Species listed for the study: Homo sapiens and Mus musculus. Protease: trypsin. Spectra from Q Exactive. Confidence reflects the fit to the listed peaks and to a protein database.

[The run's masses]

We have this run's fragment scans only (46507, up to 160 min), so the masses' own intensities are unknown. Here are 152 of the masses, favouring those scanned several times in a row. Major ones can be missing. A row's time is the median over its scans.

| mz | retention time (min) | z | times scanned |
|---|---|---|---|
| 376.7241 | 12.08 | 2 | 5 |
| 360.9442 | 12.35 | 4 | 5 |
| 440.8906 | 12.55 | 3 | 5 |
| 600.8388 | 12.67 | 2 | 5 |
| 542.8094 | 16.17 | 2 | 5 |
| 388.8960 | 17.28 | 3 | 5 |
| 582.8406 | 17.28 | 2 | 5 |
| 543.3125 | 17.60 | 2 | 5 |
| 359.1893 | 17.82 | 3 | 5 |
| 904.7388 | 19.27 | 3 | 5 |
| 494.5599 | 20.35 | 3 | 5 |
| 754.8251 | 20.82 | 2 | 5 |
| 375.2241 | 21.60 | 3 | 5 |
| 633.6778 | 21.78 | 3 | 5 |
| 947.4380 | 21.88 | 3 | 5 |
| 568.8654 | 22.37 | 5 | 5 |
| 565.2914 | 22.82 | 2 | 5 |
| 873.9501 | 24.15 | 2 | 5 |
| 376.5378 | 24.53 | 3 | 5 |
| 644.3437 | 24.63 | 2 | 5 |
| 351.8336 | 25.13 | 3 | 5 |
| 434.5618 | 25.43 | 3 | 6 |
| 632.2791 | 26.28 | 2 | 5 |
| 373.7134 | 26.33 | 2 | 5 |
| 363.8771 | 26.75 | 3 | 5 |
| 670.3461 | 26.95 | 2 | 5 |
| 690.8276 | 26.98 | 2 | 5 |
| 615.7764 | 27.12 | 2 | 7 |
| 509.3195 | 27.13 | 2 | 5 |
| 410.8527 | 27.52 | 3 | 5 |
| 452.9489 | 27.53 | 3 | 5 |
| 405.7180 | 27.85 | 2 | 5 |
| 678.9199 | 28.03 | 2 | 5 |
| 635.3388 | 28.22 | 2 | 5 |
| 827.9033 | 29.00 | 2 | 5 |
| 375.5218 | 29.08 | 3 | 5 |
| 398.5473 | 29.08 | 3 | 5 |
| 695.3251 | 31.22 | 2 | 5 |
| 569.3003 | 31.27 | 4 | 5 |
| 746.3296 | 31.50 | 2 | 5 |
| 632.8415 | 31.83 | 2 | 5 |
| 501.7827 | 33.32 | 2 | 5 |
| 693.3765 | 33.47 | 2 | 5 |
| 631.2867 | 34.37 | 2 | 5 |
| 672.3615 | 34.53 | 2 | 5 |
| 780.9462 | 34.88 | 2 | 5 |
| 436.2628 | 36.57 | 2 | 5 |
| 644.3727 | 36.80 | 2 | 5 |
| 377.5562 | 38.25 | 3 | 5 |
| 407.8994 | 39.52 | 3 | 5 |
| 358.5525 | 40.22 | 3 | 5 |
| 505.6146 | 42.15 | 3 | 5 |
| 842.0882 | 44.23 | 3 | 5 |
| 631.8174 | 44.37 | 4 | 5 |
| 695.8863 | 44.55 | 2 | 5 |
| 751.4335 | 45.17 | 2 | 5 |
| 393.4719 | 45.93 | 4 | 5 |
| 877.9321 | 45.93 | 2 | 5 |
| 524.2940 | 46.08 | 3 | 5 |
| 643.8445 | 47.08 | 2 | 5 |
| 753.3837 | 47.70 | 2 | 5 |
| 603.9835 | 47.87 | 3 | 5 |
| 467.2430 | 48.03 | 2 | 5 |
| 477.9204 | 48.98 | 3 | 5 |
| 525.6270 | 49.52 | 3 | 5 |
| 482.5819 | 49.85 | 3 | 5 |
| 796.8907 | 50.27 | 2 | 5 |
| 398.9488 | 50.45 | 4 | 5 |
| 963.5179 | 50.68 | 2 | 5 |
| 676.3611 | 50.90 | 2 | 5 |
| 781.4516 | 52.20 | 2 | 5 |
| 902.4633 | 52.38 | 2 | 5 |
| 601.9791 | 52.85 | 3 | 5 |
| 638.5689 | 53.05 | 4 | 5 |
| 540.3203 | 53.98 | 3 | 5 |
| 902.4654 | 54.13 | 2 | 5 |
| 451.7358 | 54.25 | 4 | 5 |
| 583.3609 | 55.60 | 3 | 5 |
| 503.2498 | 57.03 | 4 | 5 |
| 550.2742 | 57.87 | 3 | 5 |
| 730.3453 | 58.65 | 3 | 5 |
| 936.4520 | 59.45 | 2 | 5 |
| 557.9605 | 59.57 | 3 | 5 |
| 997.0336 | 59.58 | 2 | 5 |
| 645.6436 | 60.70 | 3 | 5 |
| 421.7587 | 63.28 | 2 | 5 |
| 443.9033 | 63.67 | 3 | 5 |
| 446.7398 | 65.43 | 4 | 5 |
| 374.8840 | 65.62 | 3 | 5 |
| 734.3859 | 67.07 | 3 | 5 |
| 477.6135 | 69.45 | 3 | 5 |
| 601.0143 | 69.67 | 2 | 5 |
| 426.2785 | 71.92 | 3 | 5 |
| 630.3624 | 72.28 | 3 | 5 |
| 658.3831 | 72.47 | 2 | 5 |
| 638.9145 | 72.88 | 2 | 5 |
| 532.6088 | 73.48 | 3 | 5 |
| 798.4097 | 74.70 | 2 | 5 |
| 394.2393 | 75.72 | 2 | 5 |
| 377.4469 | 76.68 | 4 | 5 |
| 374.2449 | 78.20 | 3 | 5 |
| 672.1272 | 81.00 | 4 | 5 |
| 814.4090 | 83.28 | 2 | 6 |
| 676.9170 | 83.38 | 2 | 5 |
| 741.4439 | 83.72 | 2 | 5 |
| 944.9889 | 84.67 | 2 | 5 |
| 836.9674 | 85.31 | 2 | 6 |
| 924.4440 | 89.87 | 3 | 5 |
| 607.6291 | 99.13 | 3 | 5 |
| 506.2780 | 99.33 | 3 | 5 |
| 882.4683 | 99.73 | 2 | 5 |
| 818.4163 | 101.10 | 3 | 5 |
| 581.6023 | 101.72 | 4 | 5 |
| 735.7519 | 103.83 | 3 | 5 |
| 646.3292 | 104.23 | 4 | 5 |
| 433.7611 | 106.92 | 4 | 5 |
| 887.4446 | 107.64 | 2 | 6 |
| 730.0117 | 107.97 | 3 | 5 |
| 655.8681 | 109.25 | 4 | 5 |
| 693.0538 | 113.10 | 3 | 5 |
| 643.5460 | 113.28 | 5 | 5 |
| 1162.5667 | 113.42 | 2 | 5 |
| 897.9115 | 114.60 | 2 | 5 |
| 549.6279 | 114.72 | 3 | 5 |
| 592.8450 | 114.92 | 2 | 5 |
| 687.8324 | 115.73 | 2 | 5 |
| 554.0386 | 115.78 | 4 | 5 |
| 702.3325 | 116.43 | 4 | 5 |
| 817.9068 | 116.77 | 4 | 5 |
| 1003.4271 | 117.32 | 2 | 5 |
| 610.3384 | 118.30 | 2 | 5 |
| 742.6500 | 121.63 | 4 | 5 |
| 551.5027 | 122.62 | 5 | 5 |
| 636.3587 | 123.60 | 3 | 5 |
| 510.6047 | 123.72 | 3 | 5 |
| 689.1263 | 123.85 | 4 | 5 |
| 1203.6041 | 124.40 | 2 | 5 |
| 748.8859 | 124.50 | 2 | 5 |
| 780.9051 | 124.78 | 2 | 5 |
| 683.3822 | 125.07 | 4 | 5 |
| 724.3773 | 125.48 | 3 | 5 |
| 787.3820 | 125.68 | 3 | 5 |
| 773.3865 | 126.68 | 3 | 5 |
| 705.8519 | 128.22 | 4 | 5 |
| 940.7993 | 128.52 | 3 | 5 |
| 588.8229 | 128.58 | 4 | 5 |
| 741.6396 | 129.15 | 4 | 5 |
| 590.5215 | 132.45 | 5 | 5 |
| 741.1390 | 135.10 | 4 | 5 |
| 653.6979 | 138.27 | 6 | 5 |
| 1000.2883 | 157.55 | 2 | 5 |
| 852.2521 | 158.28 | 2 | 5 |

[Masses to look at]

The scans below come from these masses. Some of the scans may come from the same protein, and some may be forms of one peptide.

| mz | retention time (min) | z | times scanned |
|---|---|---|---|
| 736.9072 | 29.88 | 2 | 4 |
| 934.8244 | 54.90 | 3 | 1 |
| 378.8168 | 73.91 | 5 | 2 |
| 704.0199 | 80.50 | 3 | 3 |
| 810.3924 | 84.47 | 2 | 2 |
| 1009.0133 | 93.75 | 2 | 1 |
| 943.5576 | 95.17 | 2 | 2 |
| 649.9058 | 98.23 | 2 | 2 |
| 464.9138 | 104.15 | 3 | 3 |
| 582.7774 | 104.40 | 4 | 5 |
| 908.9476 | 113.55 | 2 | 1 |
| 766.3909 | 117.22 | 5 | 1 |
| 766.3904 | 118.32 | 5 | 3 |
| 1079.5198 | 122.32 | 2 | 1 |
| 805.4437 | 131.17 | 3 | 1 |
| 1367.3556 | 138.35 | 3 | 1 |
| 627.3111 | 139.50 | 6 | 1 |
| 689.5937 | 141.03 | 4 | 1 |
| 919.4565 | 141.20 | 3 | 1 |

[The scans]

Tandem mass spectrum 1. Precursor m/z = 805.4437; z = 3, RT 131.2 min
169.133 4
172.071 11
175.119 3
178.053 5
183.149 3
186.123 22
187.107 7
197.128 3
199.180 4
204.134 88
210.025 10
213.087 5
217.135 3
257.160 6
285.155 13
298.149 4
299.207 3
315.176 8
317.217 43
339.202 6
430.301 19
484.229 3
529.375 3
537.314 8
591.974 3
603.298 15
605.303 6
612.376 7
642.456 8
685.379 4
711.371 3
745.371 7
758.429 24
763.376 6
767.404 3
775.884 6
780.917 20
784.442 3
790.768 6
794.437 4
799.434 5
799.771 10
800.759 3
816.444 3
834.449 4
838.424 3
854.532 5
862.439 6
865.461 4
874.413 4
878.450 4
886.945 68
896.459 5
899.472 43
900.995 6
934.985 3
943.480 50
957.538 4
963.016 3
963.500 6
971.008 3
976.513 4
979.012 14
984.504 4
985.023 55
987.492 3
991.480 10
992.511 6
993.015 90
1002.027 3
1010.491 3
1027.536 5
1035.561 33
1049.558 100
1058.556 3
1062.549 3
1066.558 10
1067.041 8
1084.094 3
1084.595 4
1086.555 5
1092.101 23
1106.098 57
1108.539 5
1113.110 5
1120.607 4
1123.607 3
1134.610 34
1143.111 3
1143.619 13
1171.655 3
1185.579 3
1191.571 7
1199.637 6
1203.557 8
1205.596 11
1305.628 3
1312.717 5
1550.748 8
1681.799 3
Peaks accounted for: y2 +GK (204.134), y3 +L (317.217), y4 +L (430.301), y5 +V (529.375), y6 +I (642.456), y8 +PD (854.532), y11^2 +NVR (612.376), y13^2 +YE (758.429), y16^2 +AVD (900.995), y17^2 +L (957.538), b3 +TGR (315.176), b6 +WLA (685.379), b7 +V (784.442), b8 +D (899.472), b10 +YE (1191.571), b11 +N (1305.628), b15^2 (886.945), b16^2 +I (943.480), b17^2 +V (993.015), b18^2 +L (1049.558), b19^2 +L (1106.098), b20^2 +G (1134.610), y2-18 (186.123), y2-17 (187.107), y3-18 (299.207), b3-17 (298.149), b4-17 (484.229), b17-17^2 (984.504), parent-18^3 (799.434), parent-17^3 (799.771), PD internal (213.087)
Peptide: TGRWLAVDYENVRPDIVLLGK
Confidence in the match: 99%
Probably co-isolated: RYLGDASVEPDPLQMPTFPPDYGFPERK [z=4] - b5 (605.303), b7 (763.376), b8 (862.439), y7 (896.459), b9 (991.480), y9 (1108.539), b11 (1203.557), y10 (1205.596), y14 (1681.799)

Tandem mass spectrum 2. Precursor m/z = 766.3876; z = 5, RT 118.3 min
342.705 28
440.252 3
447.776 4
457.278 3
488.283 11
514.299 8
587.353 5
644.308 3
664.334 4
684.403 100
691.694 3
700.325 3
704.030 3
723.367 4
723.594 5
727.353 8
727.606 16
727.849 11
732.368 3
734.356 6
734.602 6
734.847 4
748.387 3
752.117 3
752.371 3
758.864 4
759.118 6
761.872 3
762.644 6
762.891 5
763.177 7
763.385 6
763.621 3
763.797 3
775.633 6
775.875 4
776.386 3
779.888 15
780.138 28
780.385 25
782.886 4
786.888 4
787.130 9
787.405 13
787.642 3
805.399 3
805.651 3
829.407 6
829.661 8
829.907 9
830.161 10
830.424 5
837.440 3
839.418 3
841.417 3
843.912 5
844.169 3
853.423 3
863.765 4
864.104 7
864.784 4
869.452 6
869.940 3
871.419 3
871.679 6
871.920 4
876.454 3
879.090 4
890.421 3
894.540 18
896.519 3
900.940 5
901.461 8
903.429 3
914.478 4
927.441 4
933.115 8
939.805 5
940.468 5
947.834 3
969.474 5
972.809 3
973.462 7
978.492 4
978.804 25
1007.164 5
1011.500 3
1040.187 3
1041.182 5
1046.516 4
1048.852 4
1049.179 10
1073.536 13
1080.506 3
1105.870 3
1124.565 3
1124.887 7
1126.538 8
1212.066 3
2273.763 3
Peaks accounted for: y4 (488.283), y5 +V (587.353), y6 +P (684.403), y6^2 (342.705), y8 +PL (894.540), y8^2 (447.776), y14^2 (787.405), y21^3 (863.765), y22^3 +I (901.461), y23^3 +D (939.805), y25^3 +SD (1007.164), y29^3 (1124.565), b4 (457.278), b5 +G (514.299), b10 (1011.500), b11 +D (1126.538), b16^2 (900.940), b18^2 +YK (1046.516), b19^3 +Y (752.371), b24^3 (933.115), b25^3 +H (978.804), b27^3 +PL (1048.852), b4-17 (440.252), b17-18^2 (973.462), y21^3+i (864.104), b27^3+i (1049.179)
Peptide: KTVQGPPTSDDIFEREYKYGAHNYHPLPVALER
Confidence in the match: 90%

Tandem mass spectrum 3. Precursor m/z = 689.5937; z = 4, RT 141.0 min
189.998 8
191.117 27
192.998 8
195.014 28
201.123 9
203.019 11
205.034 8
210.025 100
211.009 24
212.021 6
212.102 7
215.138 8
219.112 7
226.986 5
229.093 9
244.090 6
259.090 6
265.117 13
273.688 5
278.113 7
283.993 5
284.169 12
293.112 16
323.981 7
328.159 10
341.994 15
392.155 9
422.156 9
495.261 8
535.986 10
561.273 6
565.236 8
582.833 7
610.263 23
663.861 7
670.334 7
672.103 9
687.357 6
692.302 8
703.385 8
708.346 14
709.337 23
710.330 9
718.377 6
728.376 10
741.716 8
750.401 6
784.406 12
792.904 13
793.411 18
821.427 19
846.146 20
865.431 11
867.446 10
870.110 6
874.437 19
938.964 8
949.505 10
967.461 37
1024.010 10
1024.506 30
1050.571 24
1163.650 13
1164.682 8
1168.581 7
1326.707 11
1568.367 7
Peaks accounted for: y2 +HK (284.169), y4 +NY (561.273), y5 +F (708.346), y6 +L (821.427), y8 +TK (1050.571), y9 +I (1163.650), y10 +Y (1326.707), y10^2 (663.861), y11^2 +E (728.376), y12^2 +E (792.904), y13^2 +Y (874.437), y14^2 +E (938.964), y15^2 +G (967.461), y16^2 +L (1024.010), b2 +AF (219.112), b5 +YNN (610.263), b6 +V (709.337), b17^2 (1024.506), y12-17^2 (784.406), y13-18^2 (865.431), b6-17 (692.302), a2 (191.117), NNV internal (328.159), YNN internal (392.155), EYE internal (422.156), y12^2+i (793.411)
Peptide: AFYNNVLGEYEEYITKLFNYHK
Confidence in the match: 99%

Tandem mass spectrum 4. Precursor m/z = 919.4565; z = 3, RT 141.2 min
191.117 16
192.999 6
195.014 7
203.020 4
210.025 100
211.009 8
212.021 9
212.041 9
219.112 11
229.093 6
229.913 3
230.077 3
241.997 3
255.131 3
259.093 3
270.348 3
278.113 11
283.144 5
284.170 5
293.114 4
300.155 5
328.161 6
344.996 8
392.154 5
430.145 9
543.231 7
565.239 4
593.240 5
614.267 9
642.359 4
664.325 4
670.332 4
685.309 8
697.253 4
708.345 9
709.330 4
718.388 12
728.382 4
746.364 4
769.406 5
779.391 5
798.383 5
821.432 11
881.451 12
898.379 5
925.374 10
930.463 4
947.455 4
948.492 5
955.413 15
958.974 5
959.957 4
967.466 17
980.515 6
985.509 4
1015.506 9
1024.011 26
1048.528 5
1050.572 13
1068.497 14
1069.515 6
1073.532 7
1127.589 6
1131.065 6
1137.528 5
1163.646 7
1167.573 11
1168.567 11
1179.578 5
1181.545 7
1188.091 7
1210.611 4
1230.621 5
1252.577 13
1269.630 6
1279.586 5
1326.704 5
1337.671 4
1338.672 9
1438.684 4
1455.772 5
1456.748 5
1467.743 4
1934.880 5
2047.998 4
Peaks accounted for: y2 +HK (284.170), y5 +FNY (708.345), y6 +L (821.432), y8 +TK (1050.572), y9 +I (1163.646), y10 +Y (1326.704), y11 +E (1455.772), y11^2 (728.382), y15^2 (967.466), y16^2 +L (1024.011), y17^2 +V (1073.532), b2 +AF (219.112), b6 (709.330), b17 (2047.998), b5-17 (593.240), b17-18^2 (1015.506), a2 (191.117), LGE internal (300.155), NNV internal (328.161), YNN internal (392.154)
Peptide: AFYNNVLGEYEEYITKLFNYHK as its M+1 isotope
Confidence in the match: 95%

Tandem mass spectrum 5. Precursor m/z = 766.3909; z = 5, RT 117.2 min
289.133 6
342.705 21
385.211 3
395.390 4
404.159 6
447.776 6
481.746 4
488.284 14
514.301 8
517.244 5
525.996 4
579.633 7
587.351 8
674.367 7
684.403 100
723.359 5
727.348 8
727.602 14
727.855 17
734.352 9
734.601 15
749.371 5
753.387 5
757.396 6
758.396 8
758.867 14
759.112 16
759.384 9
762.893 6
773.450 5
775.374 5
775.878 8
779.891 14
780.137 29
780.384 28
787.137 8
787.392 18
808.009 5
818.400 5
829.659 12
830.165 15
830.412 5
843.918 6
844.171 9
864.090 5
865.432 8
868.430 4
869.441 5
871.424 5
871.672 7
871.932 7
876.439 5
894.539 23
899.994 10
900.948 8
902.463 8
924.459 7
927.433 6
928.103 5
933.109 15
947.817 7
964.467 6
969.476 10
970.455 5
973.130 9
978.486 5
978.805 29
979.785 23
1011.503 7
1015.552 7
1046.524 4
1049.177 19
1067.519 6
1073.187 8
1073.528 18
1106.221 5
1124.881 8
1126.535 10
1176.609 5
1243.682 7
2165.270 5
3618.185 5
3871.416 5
The same precursor as scan 2. Shared peaks include that scan's b24^3, b25^3, y4, y5, y6, y6^2, y8 and y8^2.
Peaks accounted for: y4 (488.284), y5 +V (587.351), y6 +P (684.403), y6^2 (342.705), y8 +PL (894.539), y8^2 (447.776), y15^3 (579.633), y27^3 (1073.187), b5 (514.301), b10 (1011.503), b11 +D (1126.535), b16^2 (900.948), b18^2 +YK (1046.524), b24^3 (933.109), b25^3 +H (978.805), b14-18^2 (749.371), y27^3+i (1073.528)
Peptide: KTVQGPPTSDDIFEREYKYGAHNYHPLPVALER
Confidence in the match: 90%

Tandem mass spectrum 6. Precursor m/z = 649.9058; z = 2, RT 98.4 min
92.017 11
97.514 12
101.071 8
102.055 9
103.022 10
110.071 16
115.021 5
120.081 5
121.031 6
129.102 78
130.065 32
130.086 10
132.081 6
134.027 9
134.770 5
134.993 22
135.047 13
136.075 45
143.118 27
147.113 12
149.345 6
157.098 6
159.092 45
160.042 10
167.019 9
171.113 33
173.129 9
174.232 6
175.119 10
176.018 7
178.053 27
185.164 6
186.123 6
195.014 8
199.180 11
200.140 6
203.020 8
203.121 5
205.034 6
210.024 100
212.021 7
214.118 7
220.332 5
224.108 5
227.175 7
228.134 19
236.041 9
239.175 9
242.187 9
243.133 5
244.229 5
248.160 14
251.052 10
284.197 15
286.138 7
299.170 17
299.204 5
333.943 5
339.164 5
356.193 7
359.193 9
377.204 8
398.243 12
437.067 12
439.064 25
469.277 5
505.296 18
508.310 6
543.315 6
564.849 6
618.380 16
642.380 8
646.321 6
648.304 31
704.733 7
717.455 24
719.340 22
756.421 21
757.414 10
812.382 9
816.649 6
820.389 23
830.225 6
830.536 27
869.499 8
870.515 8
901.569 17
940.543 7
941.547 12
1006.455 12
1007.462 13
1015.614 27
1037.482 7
Peaks accounted for: y1 +K (147.113), y2 +T (248.160), y3 +E (377.204), y4 +K (505.296), y5 +I (618.380), y6 +V (717.455), y7 +I (830.536), y8 +A (901.569), y9 +N (1015.614), y9^2 (508.310), y10^2 +L (564.849), b2 +GL (171.113), b3 +L (284.197), b4 +N (398.243), b5 +A (469.277), y1-18 (129.102), y1-17 (130.086), y3-18 (359.193), a2 (143.118), LNA internal (299.170), imm E (102.055)
Peptide: GLLNAIVIKETK
Confidence in the match: 99%

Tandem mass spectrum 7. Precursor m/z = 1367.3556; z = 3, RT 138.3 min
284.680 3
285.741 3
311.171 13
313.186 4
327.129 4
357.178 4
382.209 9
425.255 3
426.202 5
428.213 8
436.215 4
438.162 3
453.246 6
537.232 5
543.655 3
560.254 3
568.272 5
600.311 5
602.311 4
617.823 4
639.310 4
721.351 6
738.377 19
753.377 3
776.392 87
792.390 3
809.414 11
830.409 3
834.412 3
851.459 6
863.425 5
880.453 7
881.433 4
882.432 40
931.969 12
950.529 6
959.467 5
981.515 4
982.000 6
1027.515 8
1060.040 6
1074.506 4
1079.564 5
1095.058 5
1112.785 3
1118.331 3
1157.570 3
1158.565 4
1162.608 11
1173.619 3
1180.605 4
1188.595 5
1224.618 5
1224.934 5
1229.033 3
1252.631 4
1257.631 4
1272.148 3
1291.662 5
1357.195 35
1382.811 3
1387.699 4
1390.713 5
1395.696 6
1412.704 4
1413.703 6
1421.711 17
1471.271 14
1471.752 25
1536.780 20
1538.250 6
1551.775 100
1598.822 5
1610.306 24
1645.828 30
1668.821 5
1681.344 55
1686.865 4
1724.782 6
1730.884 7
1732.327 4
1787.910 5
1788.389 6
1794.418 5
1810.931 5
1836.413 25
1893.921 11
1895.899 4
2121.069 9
Peaks accounted for: y6 (834.412), y10^2 (617.823), y13 +PGY (1551.775), y13^2 (776.392), y15^2 +PD (882.432), y16^2 +V (931.969), y17^2 +V (981.515), y20^2 +AGV (1095.058), y25^2 (1357.195), y26^2 +E (1421.711), y27^2 +V (1471.271), y28^2 +M (1536.780), y29^2 +F (1610.306), y30^2 +A (1645.828), y31^2 +A (1681.344), y32^2 +V (1730.884), y33^2 +N (1787.910), y34^2 +P (1836.413), y35^2 +D (1893.921), b3 +ALQ (313.186), b4 +D (428.213), b6 +PN (639.310), b7 +V (738.377), b8 +A (809.414), b9 +A (880.453), b10 +F (1027.515), b11 +M (1158.565), b12 +V (1257.631), y26-18^2 (1412.704), b7-17 (721.351), b8-17 (792.390), b9-17 (863.425), b21-17 (2121.069), PNV internal (311.171), DPN internal (327.129), LQD internal (357.178), PNVA internal (382.209), PNVAA internal (453.246), PNVAAF internal (600.311)
Peptide: ALQDPNVAAFMVEPIQGEAGVVVPDPGYLMGVRELC(+57.02)TR as its M+1 isotope
Confidence in the match: 90%

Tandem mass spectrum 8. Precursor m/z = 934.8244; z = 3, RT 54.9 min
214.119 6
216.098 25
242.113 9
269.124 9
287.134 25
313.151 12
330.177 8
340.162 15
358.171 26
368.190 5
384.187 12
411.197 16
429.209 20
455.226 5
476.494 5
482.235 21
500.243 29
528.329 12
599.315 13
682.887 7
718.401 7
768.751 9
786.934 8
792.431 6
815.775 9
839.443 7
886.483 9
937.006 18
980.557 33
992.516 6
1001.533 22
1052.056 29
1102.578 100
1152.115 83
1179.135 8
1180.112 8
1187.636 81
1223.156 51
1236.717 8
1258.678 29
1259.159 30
Peaks accounted for: y4 (528.329), y8 (980.557), y11 +GAK (1236.717), y12^2 +Q (682.887), y13^2 +A (718.401), y14^2 +H (786.934), y16^2 +AQ (886.483), y17^2 +T (937.006), y18^2 +E (1001.533), y19^2 +T (1052.056), y20^2 +T (1102.578), y21^2 +V (1152.115), y22^2 +A (1187.636), y23^2 +A (1223.156), y24^2 +A (1258.678), b3 +SGA (216.098), b4 +A (287.134), b5 +A (358.171), b6 +A (429.209), b7 +A (500.243), b8 +V (599.315), y18-18^2 (992.516), y22-17^2 (1179.135), b4-18 (269.124), b5-18 (340.162), b6-18 (411.197), b7-18 (482.235), a5 (330.177), AAA internal (214.119)
Peptide: SGAAAAAVTTETAQHAQGAKPQVQPQKR
Confidence in the match: 99%

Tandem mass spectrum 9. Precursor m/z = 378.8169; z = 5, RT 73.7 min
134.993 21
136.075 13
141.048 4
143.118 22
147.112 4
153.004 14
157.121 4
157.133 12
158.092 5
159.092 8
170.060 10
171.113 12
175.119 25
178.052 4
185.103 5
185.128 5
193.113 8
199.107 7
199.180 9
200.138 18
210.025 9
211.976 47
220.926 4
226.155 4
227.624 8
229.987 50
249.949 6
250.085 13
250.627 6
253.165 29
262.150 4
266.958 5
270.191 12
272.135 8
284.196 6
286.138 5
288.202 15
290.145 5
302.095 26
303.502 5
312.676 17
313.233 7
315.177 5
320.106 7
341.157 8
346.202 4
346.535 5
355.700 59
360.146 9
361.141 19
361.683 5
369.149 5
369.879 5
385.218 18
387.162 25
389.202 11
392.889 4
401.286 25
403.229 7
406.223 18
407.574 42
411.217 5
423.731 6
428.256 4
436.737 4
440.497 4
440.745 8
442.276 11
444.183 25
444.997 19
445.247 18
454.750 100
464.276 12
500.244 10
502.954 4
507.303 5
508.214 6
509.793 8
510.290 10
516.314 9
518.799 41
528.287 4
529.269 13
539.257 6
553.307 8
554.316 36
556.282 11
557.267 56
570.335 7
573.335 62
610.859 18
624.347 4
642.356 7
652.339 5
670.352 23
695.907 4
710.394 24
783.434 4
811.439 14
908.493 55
Peaks accounted for: y1 +R (175.119), y2 +I (288.202), y3 +I (401.286), y4 +D (516.314), y5 +G (573.335), y6 +H (710.394), y6^2 (355.700), y7 +T (811.439), y7^2 (406.223), y8 +P (908.493), y8^2 (454.750), y8^3 (303.502), y9^2 +K (518.799), y9^3 (346.202), y10^2 +A (554.316), y10^3 (369.879), y11^2 +L (610.859), y11^3 (407.574), y13^2 +GL (695.907), y13^3 (464.276), b2 +LR (270.191), b3 +D (385.218), b3^2 (193.113), b4 +N(+0.98) (500.244), b4^2 (250.627), b5 +G (557.267), b6 +L (670.352), b7 +L (783.434), y1-17 (158.092), y9-18^2 (509.793), y9-17^2 (510.290), b2-17 (253.165), b5-18 (539.257), b6-18 (652.339), a5 (529.269), a6 (642.356), GL-28 internal (143.118), LA-28 internal (157.133), GL internal (171.113), LA internal (185.128), PT internal (199.107), AK internal (200.138), KP internal (226.155), RD internal (272.135), GLL internal (284.196), N(+0.98)GL internal (286.138), RDN(+0.98) internal (387.162), RDN(+0.98)G internal (444.183), PTHGD internal (508.214), y9^3+i (346.535)
Peptide: LRDN(+0.98)GLLAKPTHGDIIR
Confidence in the match: 99%

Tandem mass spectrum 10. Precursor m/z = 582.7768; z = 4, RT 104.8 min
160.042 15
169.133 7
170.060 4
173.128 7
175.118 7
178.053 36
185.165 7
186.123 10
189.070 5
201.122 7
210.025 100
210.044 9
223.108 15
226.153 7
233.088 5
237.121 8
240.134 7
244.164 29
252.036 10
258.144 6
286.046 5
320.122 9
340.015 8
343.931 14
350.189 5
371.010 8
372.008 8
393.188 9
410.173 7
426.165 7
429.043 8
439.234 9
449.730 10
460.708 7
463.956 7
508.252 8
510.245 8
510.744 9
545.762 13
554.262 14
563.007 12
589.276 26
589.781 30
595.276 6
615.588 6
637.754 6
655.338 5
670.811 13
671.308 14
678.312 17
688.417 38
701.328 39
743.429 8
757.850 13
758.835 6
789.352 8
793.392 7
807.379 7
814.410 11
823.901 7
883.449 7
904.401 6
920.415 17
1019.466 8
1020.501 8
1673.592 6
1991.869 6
Peaks accounted for: y2 +PK (244.164), y6 (678.312), y8 +NQ (920.415), y8^2 (460.708), y9^2 +V (510.245), y10^2 +A (545.762), y11^2 +S (589.276), y11^3 (393.188), y12^2 +Y (670.811), y14^2 +SS (757.850), b3 +KYF (439.234), b4 +D (554.262), b5 +F (701.328), b6 +L (814.410), y2-18 (226.153), y7-17 (789.352), SAV-18 internal (240.134), SAV internal (258.144), FDF internal (410.173), YFD internal (426.165), y9^2+i (510.744), y11^2+i (589.781), y12^2+i (671.308)
Peptide: KYFDFLSSYSAVNQGHCHPK
Confidence in the match: 99%

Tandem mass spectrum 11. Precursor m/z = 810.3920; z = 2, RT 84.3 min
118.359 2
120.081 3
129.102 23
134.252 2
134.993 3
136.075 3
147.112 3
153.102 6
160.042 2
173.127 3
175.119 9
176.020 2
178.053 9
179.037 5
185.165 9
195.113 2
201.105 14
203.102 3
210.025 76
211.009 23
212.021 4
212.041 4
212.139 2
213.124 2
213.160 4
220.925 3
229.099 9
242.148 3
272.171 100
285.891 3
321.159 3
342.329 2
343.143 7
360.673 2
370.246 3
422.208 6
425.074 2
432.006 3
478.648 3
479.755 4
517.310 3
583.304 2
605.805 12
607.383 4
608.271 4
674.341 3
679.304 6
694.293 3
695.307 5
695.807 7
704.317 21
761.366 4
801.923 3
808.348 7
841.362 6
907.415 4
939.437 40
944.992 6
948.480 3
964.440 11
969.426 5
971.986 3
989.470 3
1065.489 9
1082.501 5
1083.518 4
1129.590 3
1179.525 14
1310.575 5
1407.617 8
Peaks accounted for: y1 +K (147.112), y3 +AC (321.159), y4 +T (422.208), y6 +GE (608.271), y7 +A (679.304), y8 +E (808.348), y9 +V (907.415), y10 +G (964.440), y11 +T (1065.489), y12 +N (1179.525), y13 +M (1310.575), y14 +P (1407.617), y14^2 (704.317), b2 +VL (213.160), y1-18 (129.102), y14-18^2 (695.307), y14-17^2 (695.807), a2 (185.165), PMN internal (343.143)
Peptide: VLPMNTGVEAGETACK
Confidence in the match: 99%

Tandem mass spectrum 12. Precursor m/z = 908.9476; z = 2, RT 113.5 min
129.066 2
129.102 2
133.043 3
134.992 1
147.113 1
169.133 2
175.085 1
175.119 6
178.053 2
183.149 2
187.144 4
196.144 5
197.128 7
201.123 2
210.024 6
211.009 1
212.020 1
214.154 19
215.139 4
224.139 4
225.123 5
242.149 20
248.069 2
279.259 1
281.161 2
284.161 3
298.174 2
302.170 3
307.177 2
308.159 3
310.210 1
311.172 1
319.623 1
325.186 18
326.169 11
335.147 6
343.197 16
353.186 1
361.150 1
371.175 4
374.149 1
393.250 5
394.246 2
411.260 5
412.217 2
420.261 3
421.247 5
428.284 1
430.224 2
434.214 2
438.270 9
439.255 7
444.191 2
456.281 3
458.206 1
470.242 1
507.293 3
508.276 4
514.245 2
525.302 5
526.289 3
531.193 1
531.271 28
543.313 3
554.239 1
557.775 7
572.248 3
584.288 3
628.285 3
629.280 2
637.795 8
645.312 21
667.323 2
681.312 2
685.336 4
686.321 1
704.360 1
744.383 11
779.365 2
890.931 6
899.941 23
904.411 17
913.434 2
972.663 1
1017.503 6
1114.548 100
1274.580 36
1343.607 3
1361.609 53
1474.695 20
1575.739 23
Peaks accounted for: y1 +R (175.119), y2 +C(+57.02) (335.147), y3 +V (434.214), y4 +P (531.271), y5 +N (645.312), y6 +V (744.383), y7 +C(+57.02) (904.411), y8 +L (1017.503), y9 +P (1114.548), y9^2 (557.775), y10 +C(+57.02) (1274.580), y10^2 (637.795), y11 +S (1361.609), y11^2 (681.312), y12 +L (1474.695), y13 +T (1575.739), b2 +QL (242.149), b3 +T (343.197), b4 +L (456.281), b5 +S (543.313), y4-17 (514.245), y5-17 (628.285), y7-17^2 (444.191), y10-17^2 (629.280), y11-18 (1343.607), y13-18^2 (779.365), b2-18 (224.139), b2-17 (225.123), b3-18 (325.186), b3-17 (326.169), b4-18 (438.270), b4-17 (439.255), b5-18 (525.302), b5-17 (526.289), b6-18 (685.336), b6-17 (686.321), a2 (214.154), a4 (428.284), parent-18^2 (899.941), PV-28 internal (169.133), LT-28 internal (187.144), PV internal (197.128), LS internal (201.123), LT internal (215.139), SC(+57.02) internal (248.069), TLS-18 internal (284.161), TLS internal (302.170), VNP internal (311.172), C(+57.02)PL internal (371.175), C(+57.02)VN internal (374.149), LSC(+57.02)P internal (458.206), PLC(+57.02)V internal (470.242), PLC(+57.02)VN internal (584.288), imm C(cam) (133.043)
Peptide: QLTLSC(+57.02)PLC(+57.02)VNPVC(+57.02)R
Confidence in the match: 99%

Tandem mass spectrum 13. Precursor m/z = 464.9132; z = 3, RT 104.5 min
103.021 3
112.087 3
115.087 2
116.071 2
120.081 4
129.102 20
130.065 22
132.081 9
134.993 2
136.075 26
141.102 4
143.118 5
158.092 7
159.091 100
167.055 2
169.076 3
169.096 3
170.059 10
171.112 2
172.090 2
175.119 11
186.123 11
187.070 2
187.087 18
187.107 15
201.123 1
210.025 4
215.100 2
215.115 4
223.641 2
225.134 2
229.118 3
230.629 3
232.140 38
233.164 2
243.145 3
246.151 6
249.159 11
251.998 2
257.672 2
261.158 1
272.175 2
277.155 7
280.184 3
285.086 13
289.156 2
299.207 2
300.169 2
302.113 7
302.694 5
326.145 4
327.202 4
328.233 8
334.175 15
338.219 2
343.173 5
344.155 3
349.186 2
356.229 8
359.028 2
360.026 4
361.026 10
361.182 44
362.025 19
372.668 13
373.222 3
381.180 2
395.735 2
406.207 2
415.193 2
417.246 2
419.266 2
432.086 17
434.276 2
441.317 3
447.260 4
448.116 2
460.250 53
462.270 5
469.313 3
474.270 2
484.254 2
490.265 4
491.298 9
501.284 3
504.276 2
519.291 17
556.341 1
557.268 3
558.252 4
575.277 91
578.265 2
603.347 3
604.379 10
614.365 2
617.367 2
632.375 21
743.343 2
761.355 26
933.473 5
Peaks accounted for: y1 +R (175.119), y2 +G (232.140), y3 +E (361.182), y4 +V (460.250), y4^2 (230.629), y5 +D (575.277), y6 +W (761.355), y6^2 (381.180), b2 +GK (186.123), b3 +G (243.145), b4 +I (356.229), b5 +Y (519.291), b6 +L (632.375), b8 +WD (933.473), y1-17 (158.092), y2-17 (215.115), y3-18 (343.173), y3-17 (344.155), y3-18^2 (172.090), y5-18 (557.268), y5-17 (558.252), y6-18 (743.343), y6-17^2 (372.668), b2-17 (169.096), b3-18 (225.134), b4-18 (338.219), b5-18 (501.284), b6-18 (614.365), a4 (328.233), a5 (491.298), a6 (604.379), GI-28 internal (143.118), GI internal (171.112), EG internal (187.070), VE-28 internal (201.123), VE internal (229.118), IY-28 internal (249.159), LW-28 internal (272.175), IY internal (277.155), KGI internal (299.207), LW internal (300.169), WD internal (302.113), GIY internal (334.175), GIYL internal (447.260), KGIY internal (462.270), imm R-17 (112.087), imm Y (136.075), imm W (159.091)
Peptide: GKGIYLWDVEGR
Confidence in the match: 99%

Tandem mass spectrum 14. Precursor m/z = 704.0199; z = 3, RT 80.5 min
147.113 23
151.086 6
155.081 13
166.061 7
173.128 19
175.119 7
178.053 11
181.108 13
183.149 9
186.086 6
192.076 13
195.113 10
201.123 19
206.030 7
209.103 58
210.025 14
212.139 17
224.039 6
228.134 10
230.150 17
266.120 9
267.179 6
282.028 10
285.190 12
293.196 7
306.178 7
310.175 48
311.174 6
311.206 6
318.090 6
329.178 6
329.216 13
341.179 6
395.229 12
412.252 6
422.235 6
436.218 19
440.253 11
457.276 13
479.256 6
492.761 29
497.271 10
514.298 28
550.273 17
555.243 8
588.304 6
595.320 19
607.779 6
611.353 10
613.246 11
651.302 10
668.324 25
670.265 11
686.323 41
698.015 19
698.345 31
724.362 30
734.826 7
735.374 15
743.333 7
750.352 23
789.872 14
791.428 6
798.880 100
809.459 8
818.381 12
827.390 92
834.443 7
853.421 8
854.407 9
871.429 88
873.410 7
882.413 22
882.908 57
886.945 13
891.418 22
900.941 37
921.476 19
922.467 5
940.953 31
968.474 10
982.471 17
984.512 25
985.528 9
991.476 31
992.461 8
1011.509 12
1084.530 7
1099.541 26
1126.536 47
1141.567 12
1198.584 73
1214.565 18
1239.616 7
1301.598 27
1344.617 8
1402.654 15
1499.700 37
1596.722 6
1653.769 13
Compared with scan 2, the neutral mass is about 1717.86 Da lighter. Recurring here: that scan's b4, b5, b10, b11 and b16^2.
Peaks accounted for: y1 +K (147.113), y2 +Y (310.175), y4 +RE (595.320), y5 +E (724.362), y6 +F (871.429), y6^2 (436.218), y7 +I (984.512), y7^2 (492.761), y8 +D (1099.541), y8^2 (550.273), y9 +D (1214.565), y10 +S (1301.598), y10^2 (651.302), y11 +T (1402.654), y12 +P (1499.700), y12^2 (750.352), y13^2 +P (798.880), y14 +G (1653.769), y14^2 (827.390), y15^2 +Q (891.418), y16^2 +V (940.953), y17^2 +T (991.476), b2 +KT (230.150), b3 +V (329.216), b4 +Q (457.276), b5 +G (514.298), b6 +P (611.353), b6^2 (306.178), b10 (1011.509), b11 +D (1126.536), b12 +I (1239.616), b16^2 (900.941), b17^2 +Y (982.471), y6-18 (853.421), y6-17 (854.407), y13-18^2 (789.872), y14-18^2 (818.381), y15-18^2 (882.413), y15-17^2 (882.908), b2-18 (212.139), b3-18 (311.206), b4-17 (440.253), b5-17 (497.271), parent-18^3 (698.015), parent-17^3 (698.345), GP internal (155.081), TV-28 internal (173.128), QG internal (186.086), PP internal (195.113), TV internal (201.123), VQ internal (228.134), TVQ internal (329.178), PPTSDD internal (613.246)
Peptide: KTVQGPPTSDDIFEREYK
Confidence in the match: 99%

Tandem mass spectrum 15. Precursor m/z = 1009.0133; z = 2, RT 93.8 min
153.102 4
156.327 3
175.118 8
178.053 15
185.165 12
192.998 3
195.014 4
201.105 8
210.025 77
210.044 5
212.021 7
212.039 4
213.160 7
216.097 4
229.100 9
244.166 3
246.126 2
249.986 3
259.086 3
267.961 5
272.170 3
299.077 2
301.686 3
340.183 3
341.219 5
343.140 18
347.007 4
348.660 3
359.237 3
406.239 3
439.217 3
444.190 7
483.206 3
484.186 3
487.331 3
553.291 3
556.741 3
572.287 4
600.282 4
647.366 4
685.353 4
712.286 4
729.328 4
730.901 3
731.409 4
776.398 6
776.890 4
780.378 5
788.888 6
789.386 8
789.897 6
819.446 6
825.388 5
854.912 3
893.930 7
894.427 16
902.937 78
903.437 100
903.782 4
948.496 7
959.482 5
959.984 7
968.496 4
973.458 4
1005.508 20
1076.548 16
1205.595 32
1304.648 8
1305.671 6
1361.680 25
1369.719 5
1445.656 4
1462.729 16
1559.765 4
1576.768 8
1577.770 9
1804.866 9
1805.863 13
Relative to scan 11, the neutral mass is about 397.24 Da heavier. Recurring here: scan 11's b2. Moved by the same mass: scan 11's y4 to 819.446 (y7 here), y6 to 1005.508 (y9 here), y7 to 1076.548 (y10 here), y8 to 1205.595 (y11 here), y9 to 1304.648 (y12 here).
Peaks accounted for: y1 +R (175.118), y3 +LA (359.237), y4 +K (487.331), y5 +C(+57.02) (647.366), y7 +TA (819.446), y8 +E (948.496), y9 +G (1005.508), y10 +A (1076.548), y11 +E (1205.595), y12 +V (1304.648), y13 +G (1361.680), y14 +T (1462.729), y15 +N (1576.768), y15^2 (788.888), y17 +PM (1804.866), y17^2 (902.937), y18^2 +L (959.482), b2 +VL (213.160), y15-17 (1559.765), y15-17^2 (780.378), y17-18^2 (893.930), y17-17^2 (894.427), a2 (185.165), PM-28 internal (201.105), NT internal (216.097), PM internal (229.100), PMN internal (343.140), PMNT internal (444.190), PMNTGV internal (600.282), y15^2+i (789.386), y17^2+i (903.437), y18^2+i (959.984), y15+i (1577.770), y17+i (1805.863)
Peptide: VLPMNTGVEAGETAC(+57.02)KLAR
Confidence in the match: 99%

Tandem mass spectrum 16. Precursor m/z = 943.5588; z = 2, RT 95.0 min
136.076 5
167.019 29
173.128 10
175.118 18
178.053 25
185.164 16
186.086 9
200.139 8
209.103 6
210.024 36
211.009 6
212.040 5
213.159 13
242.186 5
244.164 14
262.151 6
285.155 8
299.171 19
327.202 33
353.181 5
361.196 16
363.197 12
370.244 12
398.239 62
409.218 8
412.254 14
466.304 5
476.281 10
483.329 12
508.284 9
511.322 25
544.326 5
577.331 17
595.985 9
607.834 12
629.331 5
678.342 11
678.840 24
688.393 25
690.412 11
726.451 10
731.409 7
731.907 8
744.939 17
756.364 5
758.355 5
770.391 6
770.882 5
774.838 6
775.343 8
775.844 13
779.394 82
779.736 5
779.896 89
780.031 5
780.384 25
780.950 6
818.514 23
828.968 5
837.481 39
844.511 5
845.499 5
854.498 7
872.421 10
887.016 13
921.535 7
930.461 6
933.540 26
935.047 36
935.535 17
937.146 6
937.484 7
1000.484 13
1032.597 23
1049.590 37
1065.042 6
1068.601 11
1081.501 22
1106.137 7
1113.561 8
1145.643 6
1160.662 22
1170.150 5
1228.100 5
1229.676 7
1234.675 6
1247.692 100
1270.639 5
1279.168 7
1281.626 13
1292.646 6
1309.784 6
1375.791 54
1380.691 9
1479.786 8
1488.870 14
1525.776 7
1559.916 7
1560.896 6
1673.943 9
Peaks accounted for: y1 +R (175.118), y2 +S (262.151), y3 +T (363.197), y4 +L (476.281), y5 +T (577.331), y6 +L (690.412), y7 +K (818.514), y8 +D (933.540), y9 +V (1032.597), y10 +Q (1160.662), y11 +S (1247.692), y12 +K (1375.791), y12^2 (688.393), y13 +L (1488.870), y13^2 (744.939), y14 +A (1559.916), y15 +N (1673.943), y15^2 (837.481), y16^2 +V (887.016), b2 +IV (213.159), b3 +N (327.202), b4 +A (398.239), b5 +L (511.322), b7 +KS (726.451), b8 +Q (854.498), b10 +VD (1068.601), b12 +KL (1309.784), y9-17^2 (508.284), y11-18 (1229.676), y15-17^2 (828.968), a2 (185.164), a4 (370.244), a5 (483.329), parent-17^2 (935.047), NA internal (186.086), LK internal (242.186), VNA internal (285.155), NAL internal (299.171)
Peptide: IVNALKSQVDKLTLTSR
Confidence in the match: 99%

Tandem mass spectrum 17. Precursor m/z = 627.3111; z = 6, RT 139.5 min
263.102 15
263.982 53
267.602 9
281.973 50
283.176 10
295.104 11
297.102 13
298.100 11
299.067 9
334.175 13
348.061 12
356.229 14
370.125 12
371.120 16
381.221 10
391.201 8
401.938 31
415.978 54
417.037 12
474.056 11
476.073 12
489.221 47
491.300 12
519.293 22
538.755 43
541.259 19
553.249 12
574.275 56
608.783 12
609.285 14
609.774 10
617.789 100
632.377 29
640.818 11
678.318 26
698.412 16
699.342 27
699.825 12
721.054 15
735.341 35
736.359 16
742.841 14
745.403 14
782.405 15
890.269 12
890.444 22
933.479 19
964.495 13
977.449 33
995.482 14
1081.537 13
Compared with scan 13, this peptide measures about 2366.11 Da heavier. The peaks in common include that scan's b4, b5, b6 and b8.
Peaks accounted for: y3 +HPK (381.221), y4 +C(+57.02) (541.259), y5 +H (678.318), y6 +G (735.341), y8 +NQ (977.449), y8^2 (489.221), y9^2 +V (538.755), y10^2 +A (574.275), y11^2 +S (617.789), y13^2 +SY (742.841), b4 (356.229), b5 +Y (519.293), b6 +L (632.377), b8 +WD (933.479), b16^2 (964.495), y11-18^2 (608.783), y11-17^2 (609.285), a5 (491.300), FD internal (263.102), HC(+57.02) internal (298.100), GIY internal (334.175)
Peptide: GKGIYLWDVEGRKYFDFLSSYSAVNQGHC(+57.02)HPK
Confidence in the match: 90%

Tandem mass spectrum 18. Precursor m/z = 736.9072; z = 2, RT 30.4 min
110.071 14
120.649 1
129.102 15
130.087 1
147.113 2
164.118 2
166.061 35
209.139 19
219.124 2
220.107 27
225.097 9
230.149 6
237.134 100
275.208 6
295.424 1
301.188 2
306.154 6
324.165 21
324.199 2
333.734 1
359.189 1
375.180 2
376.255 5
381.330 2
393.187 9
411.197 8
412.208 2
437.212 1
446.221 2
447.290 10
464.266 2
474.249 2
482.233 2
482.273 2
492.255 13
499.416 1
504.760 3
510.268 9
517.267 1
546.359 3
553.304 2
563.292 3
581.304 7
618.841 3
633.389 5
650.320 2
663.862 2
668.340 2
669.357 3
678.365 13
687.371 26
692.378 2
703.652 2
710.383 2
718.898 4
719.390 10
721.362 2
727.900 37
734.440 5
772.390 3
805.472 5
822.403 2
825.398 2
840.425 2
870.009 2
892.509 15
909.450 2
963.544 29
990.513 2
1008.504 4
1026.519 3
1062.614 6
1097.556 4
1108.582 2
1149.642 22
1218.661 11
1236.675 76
Peaks accounted for: y1 +K (147.113), y2 +K (275.208), y3 +T (376.255), y4 +A (447.290), y5 +V (546.359), y6 +S (633.389), y7 +T (734.440), y8 +A (805.472), y9 +S (892.509), y10 +A (963.544), y10^2 (482.273), y11 +V (1062.614), y12 +S (1149.642), y13 +S (1236.675), y13^2 (618.841), y14^2 +H (687.371), b2 +VH (237.134), b3 +S (324.165), b4 +S (411.197), b5 +V (510.268), b6 +A (581.304), b7 +S (668.340), b9 +AT (840.425), b11 +SV (1026.519), b12 +A (1097.556), y1-18 (129.102), y1-17 (130.087), y13-18 (1218.661), y14-18^2 (678.365), b2-18 (219.124), b3-18 (306.154), b4-18 (393.187), b5-18 (492.255), b6-18 (563.292), b7-18 (650.320), b8-18 (721.362), b9-18 (822.403), b10-18 (909.450), b11-18 (1008.504), b11-18^2 (504.760), a2 (209.139), a6 (553.304), parent-18^2 (727.900), HS internal (225.097), TK internal (230.149), ATK internal (301.188), ATSV internal (359.189), imm H (110.071)
Peptide: VHSSVASATSVATKK
Confidence in the match: 99%

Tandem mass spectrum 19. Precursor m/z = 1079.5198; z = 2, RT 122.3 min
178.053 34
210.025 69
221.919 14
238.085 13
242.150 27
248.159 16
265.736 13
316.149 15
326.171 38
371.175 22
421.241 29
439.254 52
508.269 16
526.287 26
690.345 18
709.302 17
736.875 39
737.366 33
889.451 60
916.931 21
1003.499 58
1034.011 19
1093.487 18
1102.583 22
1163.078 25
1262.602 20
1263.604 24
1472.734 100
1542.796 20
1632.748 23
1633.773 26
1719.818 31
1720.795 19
Peaks accounted for: y2 +TK (248.159), y7 (889.451), y8 +N (1003.499), y9 +V (1102.583), y10 +C(+57.02) (1262.602), y12 +PL (1472.734), y12^2 (736.875), y13 +C(+57.02) (1632.748), y14 +S (1719.818), y15^2 +L (916.931), b3 +(-17.03)-QLT (326.171), b4 +L (439.254), b5 +S (526.287), b4-18 (421.241), b5-18 (508.269), C(+57.02)PL internal (371.175), y10+i (1263.604)
Peptide: (-17.03)-QLTLSC(+57.02)PLC(+57.02)VNPVC(+57.02)RETK
Confidence in the match: 90%

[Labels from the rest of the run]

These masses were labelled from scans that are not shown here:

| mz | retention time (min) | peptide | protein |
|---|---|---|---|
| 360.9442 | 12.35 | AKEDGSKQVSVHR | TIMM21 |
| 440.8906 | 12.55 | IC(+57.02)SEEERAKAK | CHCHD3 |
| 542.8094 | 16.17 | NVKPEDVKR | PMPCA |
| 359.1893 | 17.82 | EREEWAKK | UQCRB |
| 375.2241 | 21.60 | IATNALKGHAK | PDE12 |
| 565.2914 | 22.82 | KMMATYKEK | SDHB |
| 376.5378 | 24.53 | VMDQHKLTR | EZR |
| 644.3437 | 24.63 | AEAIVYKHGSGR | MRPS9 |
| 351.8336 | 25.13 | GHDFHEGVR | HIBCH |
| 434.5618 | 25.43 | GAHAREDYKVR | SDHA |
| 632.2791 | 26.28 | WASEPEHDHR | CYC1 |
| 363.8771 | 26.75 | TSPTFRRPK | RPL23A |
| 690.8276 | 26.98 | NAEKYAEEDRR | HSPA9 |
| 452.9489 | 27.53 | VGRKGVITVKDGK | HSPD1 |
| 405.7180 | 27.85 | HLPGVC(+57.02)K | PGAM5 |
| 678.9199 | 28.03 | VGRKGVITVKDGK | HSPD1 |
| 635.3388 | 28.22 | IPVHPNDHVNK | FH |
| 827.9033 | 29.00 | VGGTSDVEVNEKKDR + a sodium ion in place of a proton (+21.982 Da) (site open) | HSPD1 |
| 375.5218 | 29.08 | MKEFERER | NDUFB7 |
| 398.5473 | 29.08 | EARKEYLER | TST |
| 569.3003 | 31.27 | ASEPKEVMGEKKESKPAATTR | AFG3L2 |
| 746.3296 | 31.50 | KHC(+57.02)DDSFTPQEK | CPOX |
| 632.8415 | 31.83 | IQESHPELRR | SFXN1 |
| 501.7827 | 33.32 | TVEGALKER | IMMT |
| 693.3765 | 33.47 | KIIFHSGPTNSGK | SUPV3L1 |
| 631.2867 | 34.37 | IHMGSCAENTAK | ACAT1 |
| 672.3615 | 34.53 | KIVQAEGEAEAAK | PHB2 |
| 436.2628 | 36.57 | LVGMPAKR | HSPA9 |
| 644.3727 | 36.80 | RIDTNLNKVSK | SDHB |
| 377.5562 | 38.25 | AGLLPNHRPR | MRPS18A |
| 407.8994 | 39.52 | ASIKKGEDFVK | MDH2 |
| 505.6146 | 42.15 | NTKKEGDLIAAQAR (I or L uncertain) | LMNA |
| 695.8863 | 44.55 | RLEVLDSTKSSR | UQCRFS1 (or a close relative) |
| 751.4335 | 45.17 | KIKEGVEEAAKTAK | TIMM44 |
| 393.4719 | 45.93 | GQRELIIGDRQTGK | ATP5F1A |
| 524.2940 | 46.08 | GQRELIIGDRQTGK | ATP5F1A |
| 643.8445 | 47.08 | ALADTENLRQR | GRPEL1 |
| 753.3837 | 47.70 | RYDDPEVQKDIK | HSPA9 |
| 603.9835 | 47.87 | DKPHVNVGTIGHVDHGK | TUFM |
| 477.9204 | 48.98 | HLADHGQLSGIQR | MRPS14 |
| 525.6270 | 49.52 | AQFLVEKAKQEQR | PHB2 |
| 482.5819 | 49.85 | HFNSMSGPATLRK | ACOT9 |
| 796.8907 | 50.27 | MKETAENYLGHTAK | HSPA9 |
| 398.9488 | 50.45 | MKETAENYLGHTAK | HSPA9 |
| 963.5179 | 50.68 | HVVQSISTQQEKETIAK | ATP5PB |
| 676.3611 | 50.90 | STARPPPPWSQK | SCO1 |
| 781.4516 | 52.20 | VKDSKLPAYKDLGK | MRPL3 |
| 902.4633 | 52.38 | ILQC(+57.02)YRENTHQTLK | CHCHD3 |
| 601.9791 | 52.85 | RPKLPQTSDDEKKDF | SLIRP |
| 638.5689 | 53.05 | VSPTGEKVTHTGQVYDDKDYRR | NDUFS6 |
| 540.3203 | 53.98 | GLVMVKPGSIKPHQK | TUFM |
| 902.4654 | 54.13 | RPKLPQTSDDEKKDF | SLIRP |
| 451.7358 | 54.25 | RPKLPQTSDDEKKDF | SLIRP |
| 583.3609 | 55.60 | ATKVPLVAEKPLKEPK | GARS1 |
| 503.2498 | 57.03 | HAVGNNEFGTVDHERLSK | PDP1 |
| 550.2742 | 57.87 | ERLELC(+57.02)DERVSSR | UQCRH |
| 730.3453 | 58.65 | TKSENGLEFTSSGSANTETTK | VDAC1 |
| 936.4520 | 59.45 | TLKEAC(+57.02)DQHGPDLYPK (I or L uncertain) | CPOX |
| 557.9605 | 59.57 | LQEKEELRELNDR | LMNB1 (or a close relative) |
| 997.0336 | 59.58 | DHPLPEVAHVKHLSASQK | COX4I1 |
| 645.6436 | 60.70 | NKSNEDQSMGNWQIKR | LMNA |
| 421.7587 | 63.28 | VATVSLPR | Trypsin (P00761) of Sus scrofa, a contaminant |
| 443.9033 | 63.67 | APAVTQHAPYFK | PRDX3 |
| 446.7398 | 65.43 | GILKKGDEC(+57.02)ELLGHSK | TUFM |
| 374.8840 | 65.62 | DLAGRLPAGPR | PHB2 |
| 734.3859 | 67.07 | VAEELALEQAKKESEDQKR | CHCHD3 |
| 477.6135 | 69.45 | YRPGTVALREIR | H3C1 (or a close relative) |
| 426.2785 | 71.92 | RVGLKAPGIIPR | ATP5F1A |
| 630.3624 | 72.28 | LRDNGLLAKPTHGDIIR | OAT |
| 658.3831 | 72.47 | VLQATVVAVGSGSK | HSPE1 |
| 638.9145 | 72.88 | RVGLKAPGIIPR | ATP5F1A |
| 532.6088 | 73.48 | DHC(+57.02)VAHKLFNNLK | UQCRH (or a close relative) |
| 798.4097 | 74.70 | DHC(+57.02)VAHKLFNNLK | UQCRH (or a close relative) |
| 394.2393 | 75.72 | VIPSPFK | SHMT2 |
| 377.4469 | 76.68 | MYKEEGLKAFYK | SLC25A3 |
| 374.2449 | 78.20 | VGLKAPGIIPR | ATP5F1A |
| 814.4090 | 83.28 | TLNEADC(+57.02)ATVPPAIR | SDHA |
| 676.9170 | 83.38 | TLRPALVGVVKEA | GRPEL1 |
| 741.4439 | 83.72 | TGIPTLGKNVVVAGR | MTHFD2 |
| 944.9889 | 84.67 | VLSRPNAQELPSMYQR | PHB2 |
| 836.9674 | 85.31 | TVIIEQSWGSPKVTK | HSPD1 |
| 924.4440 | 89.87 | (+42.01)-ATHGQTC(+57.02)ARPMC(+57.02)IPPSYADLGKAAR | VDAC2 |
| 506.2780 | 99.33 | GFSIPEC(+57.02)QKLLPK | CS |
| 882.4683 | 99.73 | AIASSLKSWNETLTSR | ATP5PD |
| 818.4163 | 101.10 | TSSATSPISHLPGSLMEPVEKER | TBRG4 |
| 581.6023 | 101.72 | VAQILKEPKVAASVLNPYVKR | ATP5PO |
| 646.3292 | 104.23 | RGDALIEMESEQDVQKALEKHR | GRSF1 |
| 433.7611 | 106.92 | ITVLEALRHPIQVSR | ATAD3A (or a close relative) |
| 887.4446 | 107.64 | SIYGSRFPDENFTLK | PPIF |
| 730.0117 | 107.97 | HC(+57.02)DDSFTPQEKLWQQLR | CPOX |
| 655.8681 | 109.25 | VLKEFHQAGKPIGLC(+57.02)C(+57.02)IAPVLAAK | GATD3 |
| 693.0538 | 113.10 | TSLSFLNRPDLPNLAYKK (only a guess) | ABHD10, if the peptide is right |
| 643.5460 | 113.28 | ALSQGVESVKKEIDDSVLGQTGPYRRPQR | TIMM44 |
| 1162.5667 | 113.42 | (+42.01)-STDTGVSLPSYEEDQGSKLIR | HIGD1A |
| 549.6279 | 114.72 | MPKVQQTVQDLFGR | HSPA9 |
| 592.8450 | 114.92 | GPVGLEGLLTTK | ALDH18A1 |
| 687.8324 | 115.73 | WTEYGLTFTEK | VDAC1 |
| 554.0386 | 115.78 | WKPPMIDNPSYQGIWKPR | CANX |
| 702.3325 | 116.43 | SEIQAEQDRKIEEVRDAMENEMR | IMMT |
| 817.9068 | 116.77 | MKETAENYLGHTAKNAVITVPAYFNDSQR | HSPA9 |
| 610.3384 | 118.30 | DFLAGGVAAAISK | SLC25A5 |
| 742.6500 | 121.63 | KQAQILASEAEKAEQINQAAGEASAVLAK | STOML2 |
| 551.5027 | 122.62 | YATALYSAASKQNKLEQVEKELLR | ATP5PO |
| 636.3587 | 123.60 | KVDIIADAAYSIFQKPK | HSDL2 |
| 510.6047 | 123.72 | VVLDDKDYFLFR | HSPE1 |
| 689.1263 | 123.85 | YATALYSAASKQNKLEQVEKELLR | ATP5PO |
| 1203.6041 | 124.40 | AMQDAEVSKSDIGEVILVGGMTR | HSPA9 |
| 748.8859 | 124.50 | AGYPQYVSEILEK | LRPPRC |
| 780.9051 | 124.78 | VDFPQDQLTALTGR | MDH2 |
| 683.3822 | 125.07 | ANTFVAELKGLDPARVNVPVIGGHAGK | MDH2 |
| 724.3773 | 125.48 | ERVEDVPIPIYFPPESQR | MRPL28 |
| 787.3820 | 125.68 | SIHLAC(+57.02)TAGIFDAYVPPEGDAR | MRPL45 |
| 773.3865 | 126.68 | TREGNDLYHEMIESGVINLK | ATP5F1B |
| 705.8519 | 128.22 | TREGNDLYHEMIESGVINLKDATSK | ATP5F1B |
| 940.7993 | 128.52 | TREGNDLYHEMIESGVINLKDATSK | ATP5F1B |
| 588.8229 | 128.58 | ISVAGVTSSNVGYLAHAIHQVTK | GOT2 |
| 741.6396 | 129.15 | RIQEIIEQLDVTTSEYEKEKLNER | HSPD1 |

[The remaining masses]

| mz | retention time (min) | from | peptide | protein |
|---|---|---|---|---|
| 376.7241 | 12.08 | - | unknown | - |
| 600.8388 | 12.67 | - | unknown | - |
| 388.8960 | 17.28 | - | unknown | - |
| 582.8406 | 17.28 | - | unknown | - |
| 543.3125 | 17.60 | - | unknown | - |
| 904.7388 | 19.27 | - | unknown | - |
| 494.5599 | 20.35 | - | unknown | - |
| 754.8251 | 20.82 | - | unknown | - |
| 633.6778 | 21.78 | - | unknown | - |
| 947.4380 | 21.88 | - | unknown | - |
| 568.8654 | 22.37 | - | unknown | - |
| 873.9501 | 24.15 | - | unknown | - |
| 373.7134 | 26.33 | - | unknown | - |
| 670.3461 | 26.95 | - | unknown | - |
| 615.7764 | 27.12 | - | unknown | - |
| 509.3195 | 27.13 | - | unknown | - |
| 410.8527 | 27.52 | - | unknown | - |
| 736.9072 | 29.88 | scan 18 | VHSSVASATSVATKK | OAT |
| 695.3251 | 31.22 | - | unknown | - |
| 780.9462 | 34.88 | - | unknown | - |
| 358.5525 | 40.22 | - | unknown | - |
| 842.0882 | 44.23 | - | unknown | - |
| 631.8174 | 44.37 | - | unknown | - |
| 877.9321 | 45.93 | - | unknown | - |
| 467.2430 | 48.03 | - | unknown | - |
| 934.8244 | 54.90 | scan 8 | SGAAAAAVTTETAQHAQGAKPQVQPQKR | FECH |
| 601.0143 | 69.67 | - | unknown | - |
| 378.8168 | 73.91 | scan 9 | LRDN(+0.98)GLLAKPTHGDIIR | OAT |
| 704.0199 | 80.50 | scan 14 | KTVQGPPTSDDIFEREYK | OAT |
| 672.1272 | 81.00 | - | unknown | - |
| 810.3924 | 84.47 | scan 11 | VLPMNTGVEAGETACK | OAT |
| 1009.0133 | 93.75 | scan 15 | VLPMNTGVEAGETAC(+57.02)KLAR | OAT |
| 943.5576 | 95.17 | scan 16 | IVNALKSQVDKLTLTSR | OAT |
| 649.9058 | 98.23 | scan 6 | GLLNAIVIKETK | OAT |
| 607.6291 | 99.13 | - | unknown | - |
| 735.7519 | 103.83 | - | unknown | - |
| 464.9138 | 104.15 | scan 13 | GKGIYLWDVEGR | OAT |
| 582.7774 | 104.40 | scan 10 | KYFDFLSSYSAVNQGHCHPK | OAT |
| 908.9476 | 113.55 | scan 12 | QLTLSC(+57.02)PLC(+57.02)VNPVC(+57.02)R | FECH |
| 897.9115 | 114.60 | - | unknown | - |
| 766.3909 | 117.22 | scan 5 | KTVQGPPTSDDIFEREYKYGAHNYHPLPVALER | OAT |
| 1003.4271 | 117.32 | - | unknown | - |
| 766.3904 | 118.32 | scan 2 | KTVQGPPTSDDIFEREYKYGAHNYHPLPVALER | OAT |
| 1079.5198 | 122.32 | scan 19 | (-17.03)-QLTLSC(+57.02)PLC(+57.02)VNPVC(+57.02)RETK | FECH |
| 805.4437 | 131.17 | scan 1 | TGRWLAVDYENVRPDIVLLGK | OAT |
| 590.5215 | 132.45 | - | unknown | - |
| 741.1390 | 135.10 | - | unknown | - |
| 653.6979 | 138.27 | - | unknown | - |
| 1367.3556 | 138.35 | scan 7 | ALQDPNVAAFMVEPIQGEAGVVVPDPGYLMGVRELC(+57.02)TR as its M+1 isotope | OAT |
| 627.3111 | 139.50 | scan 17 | GKGIYLWDVEGRKYFDFLSSYSAVNQGHC(+57.02)HPK | OAT |
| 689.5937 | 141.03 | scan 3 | AFYNNVLGEYEEYITKLFNYHK | OAT |
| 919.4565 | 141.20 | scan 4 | AFYNNVLGEYEEYITKLFNYHK as its M+1 isotope | OAT |
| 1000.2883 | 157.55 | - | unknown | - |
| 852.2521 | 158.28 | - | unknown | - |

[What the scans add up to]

- Scans 1, 2, 3, 4, 5, 6, 7, 9, 10, 11, 13, 14, 15, 16, 17 and 18: 14 peptides of Ornithine aminotransferase, mitochondrial (OAT, P04181). These scans cover residues 18-154, 218-255, 272-292, 375-386 and 397-413 of its 439 residues.
- Scans 8, 12 and 19: 3 peptides of Ferrochelatase, mitochondrial (FECH, P22830). These scans cover residues 38-65 and 398-415 of its 423 residues.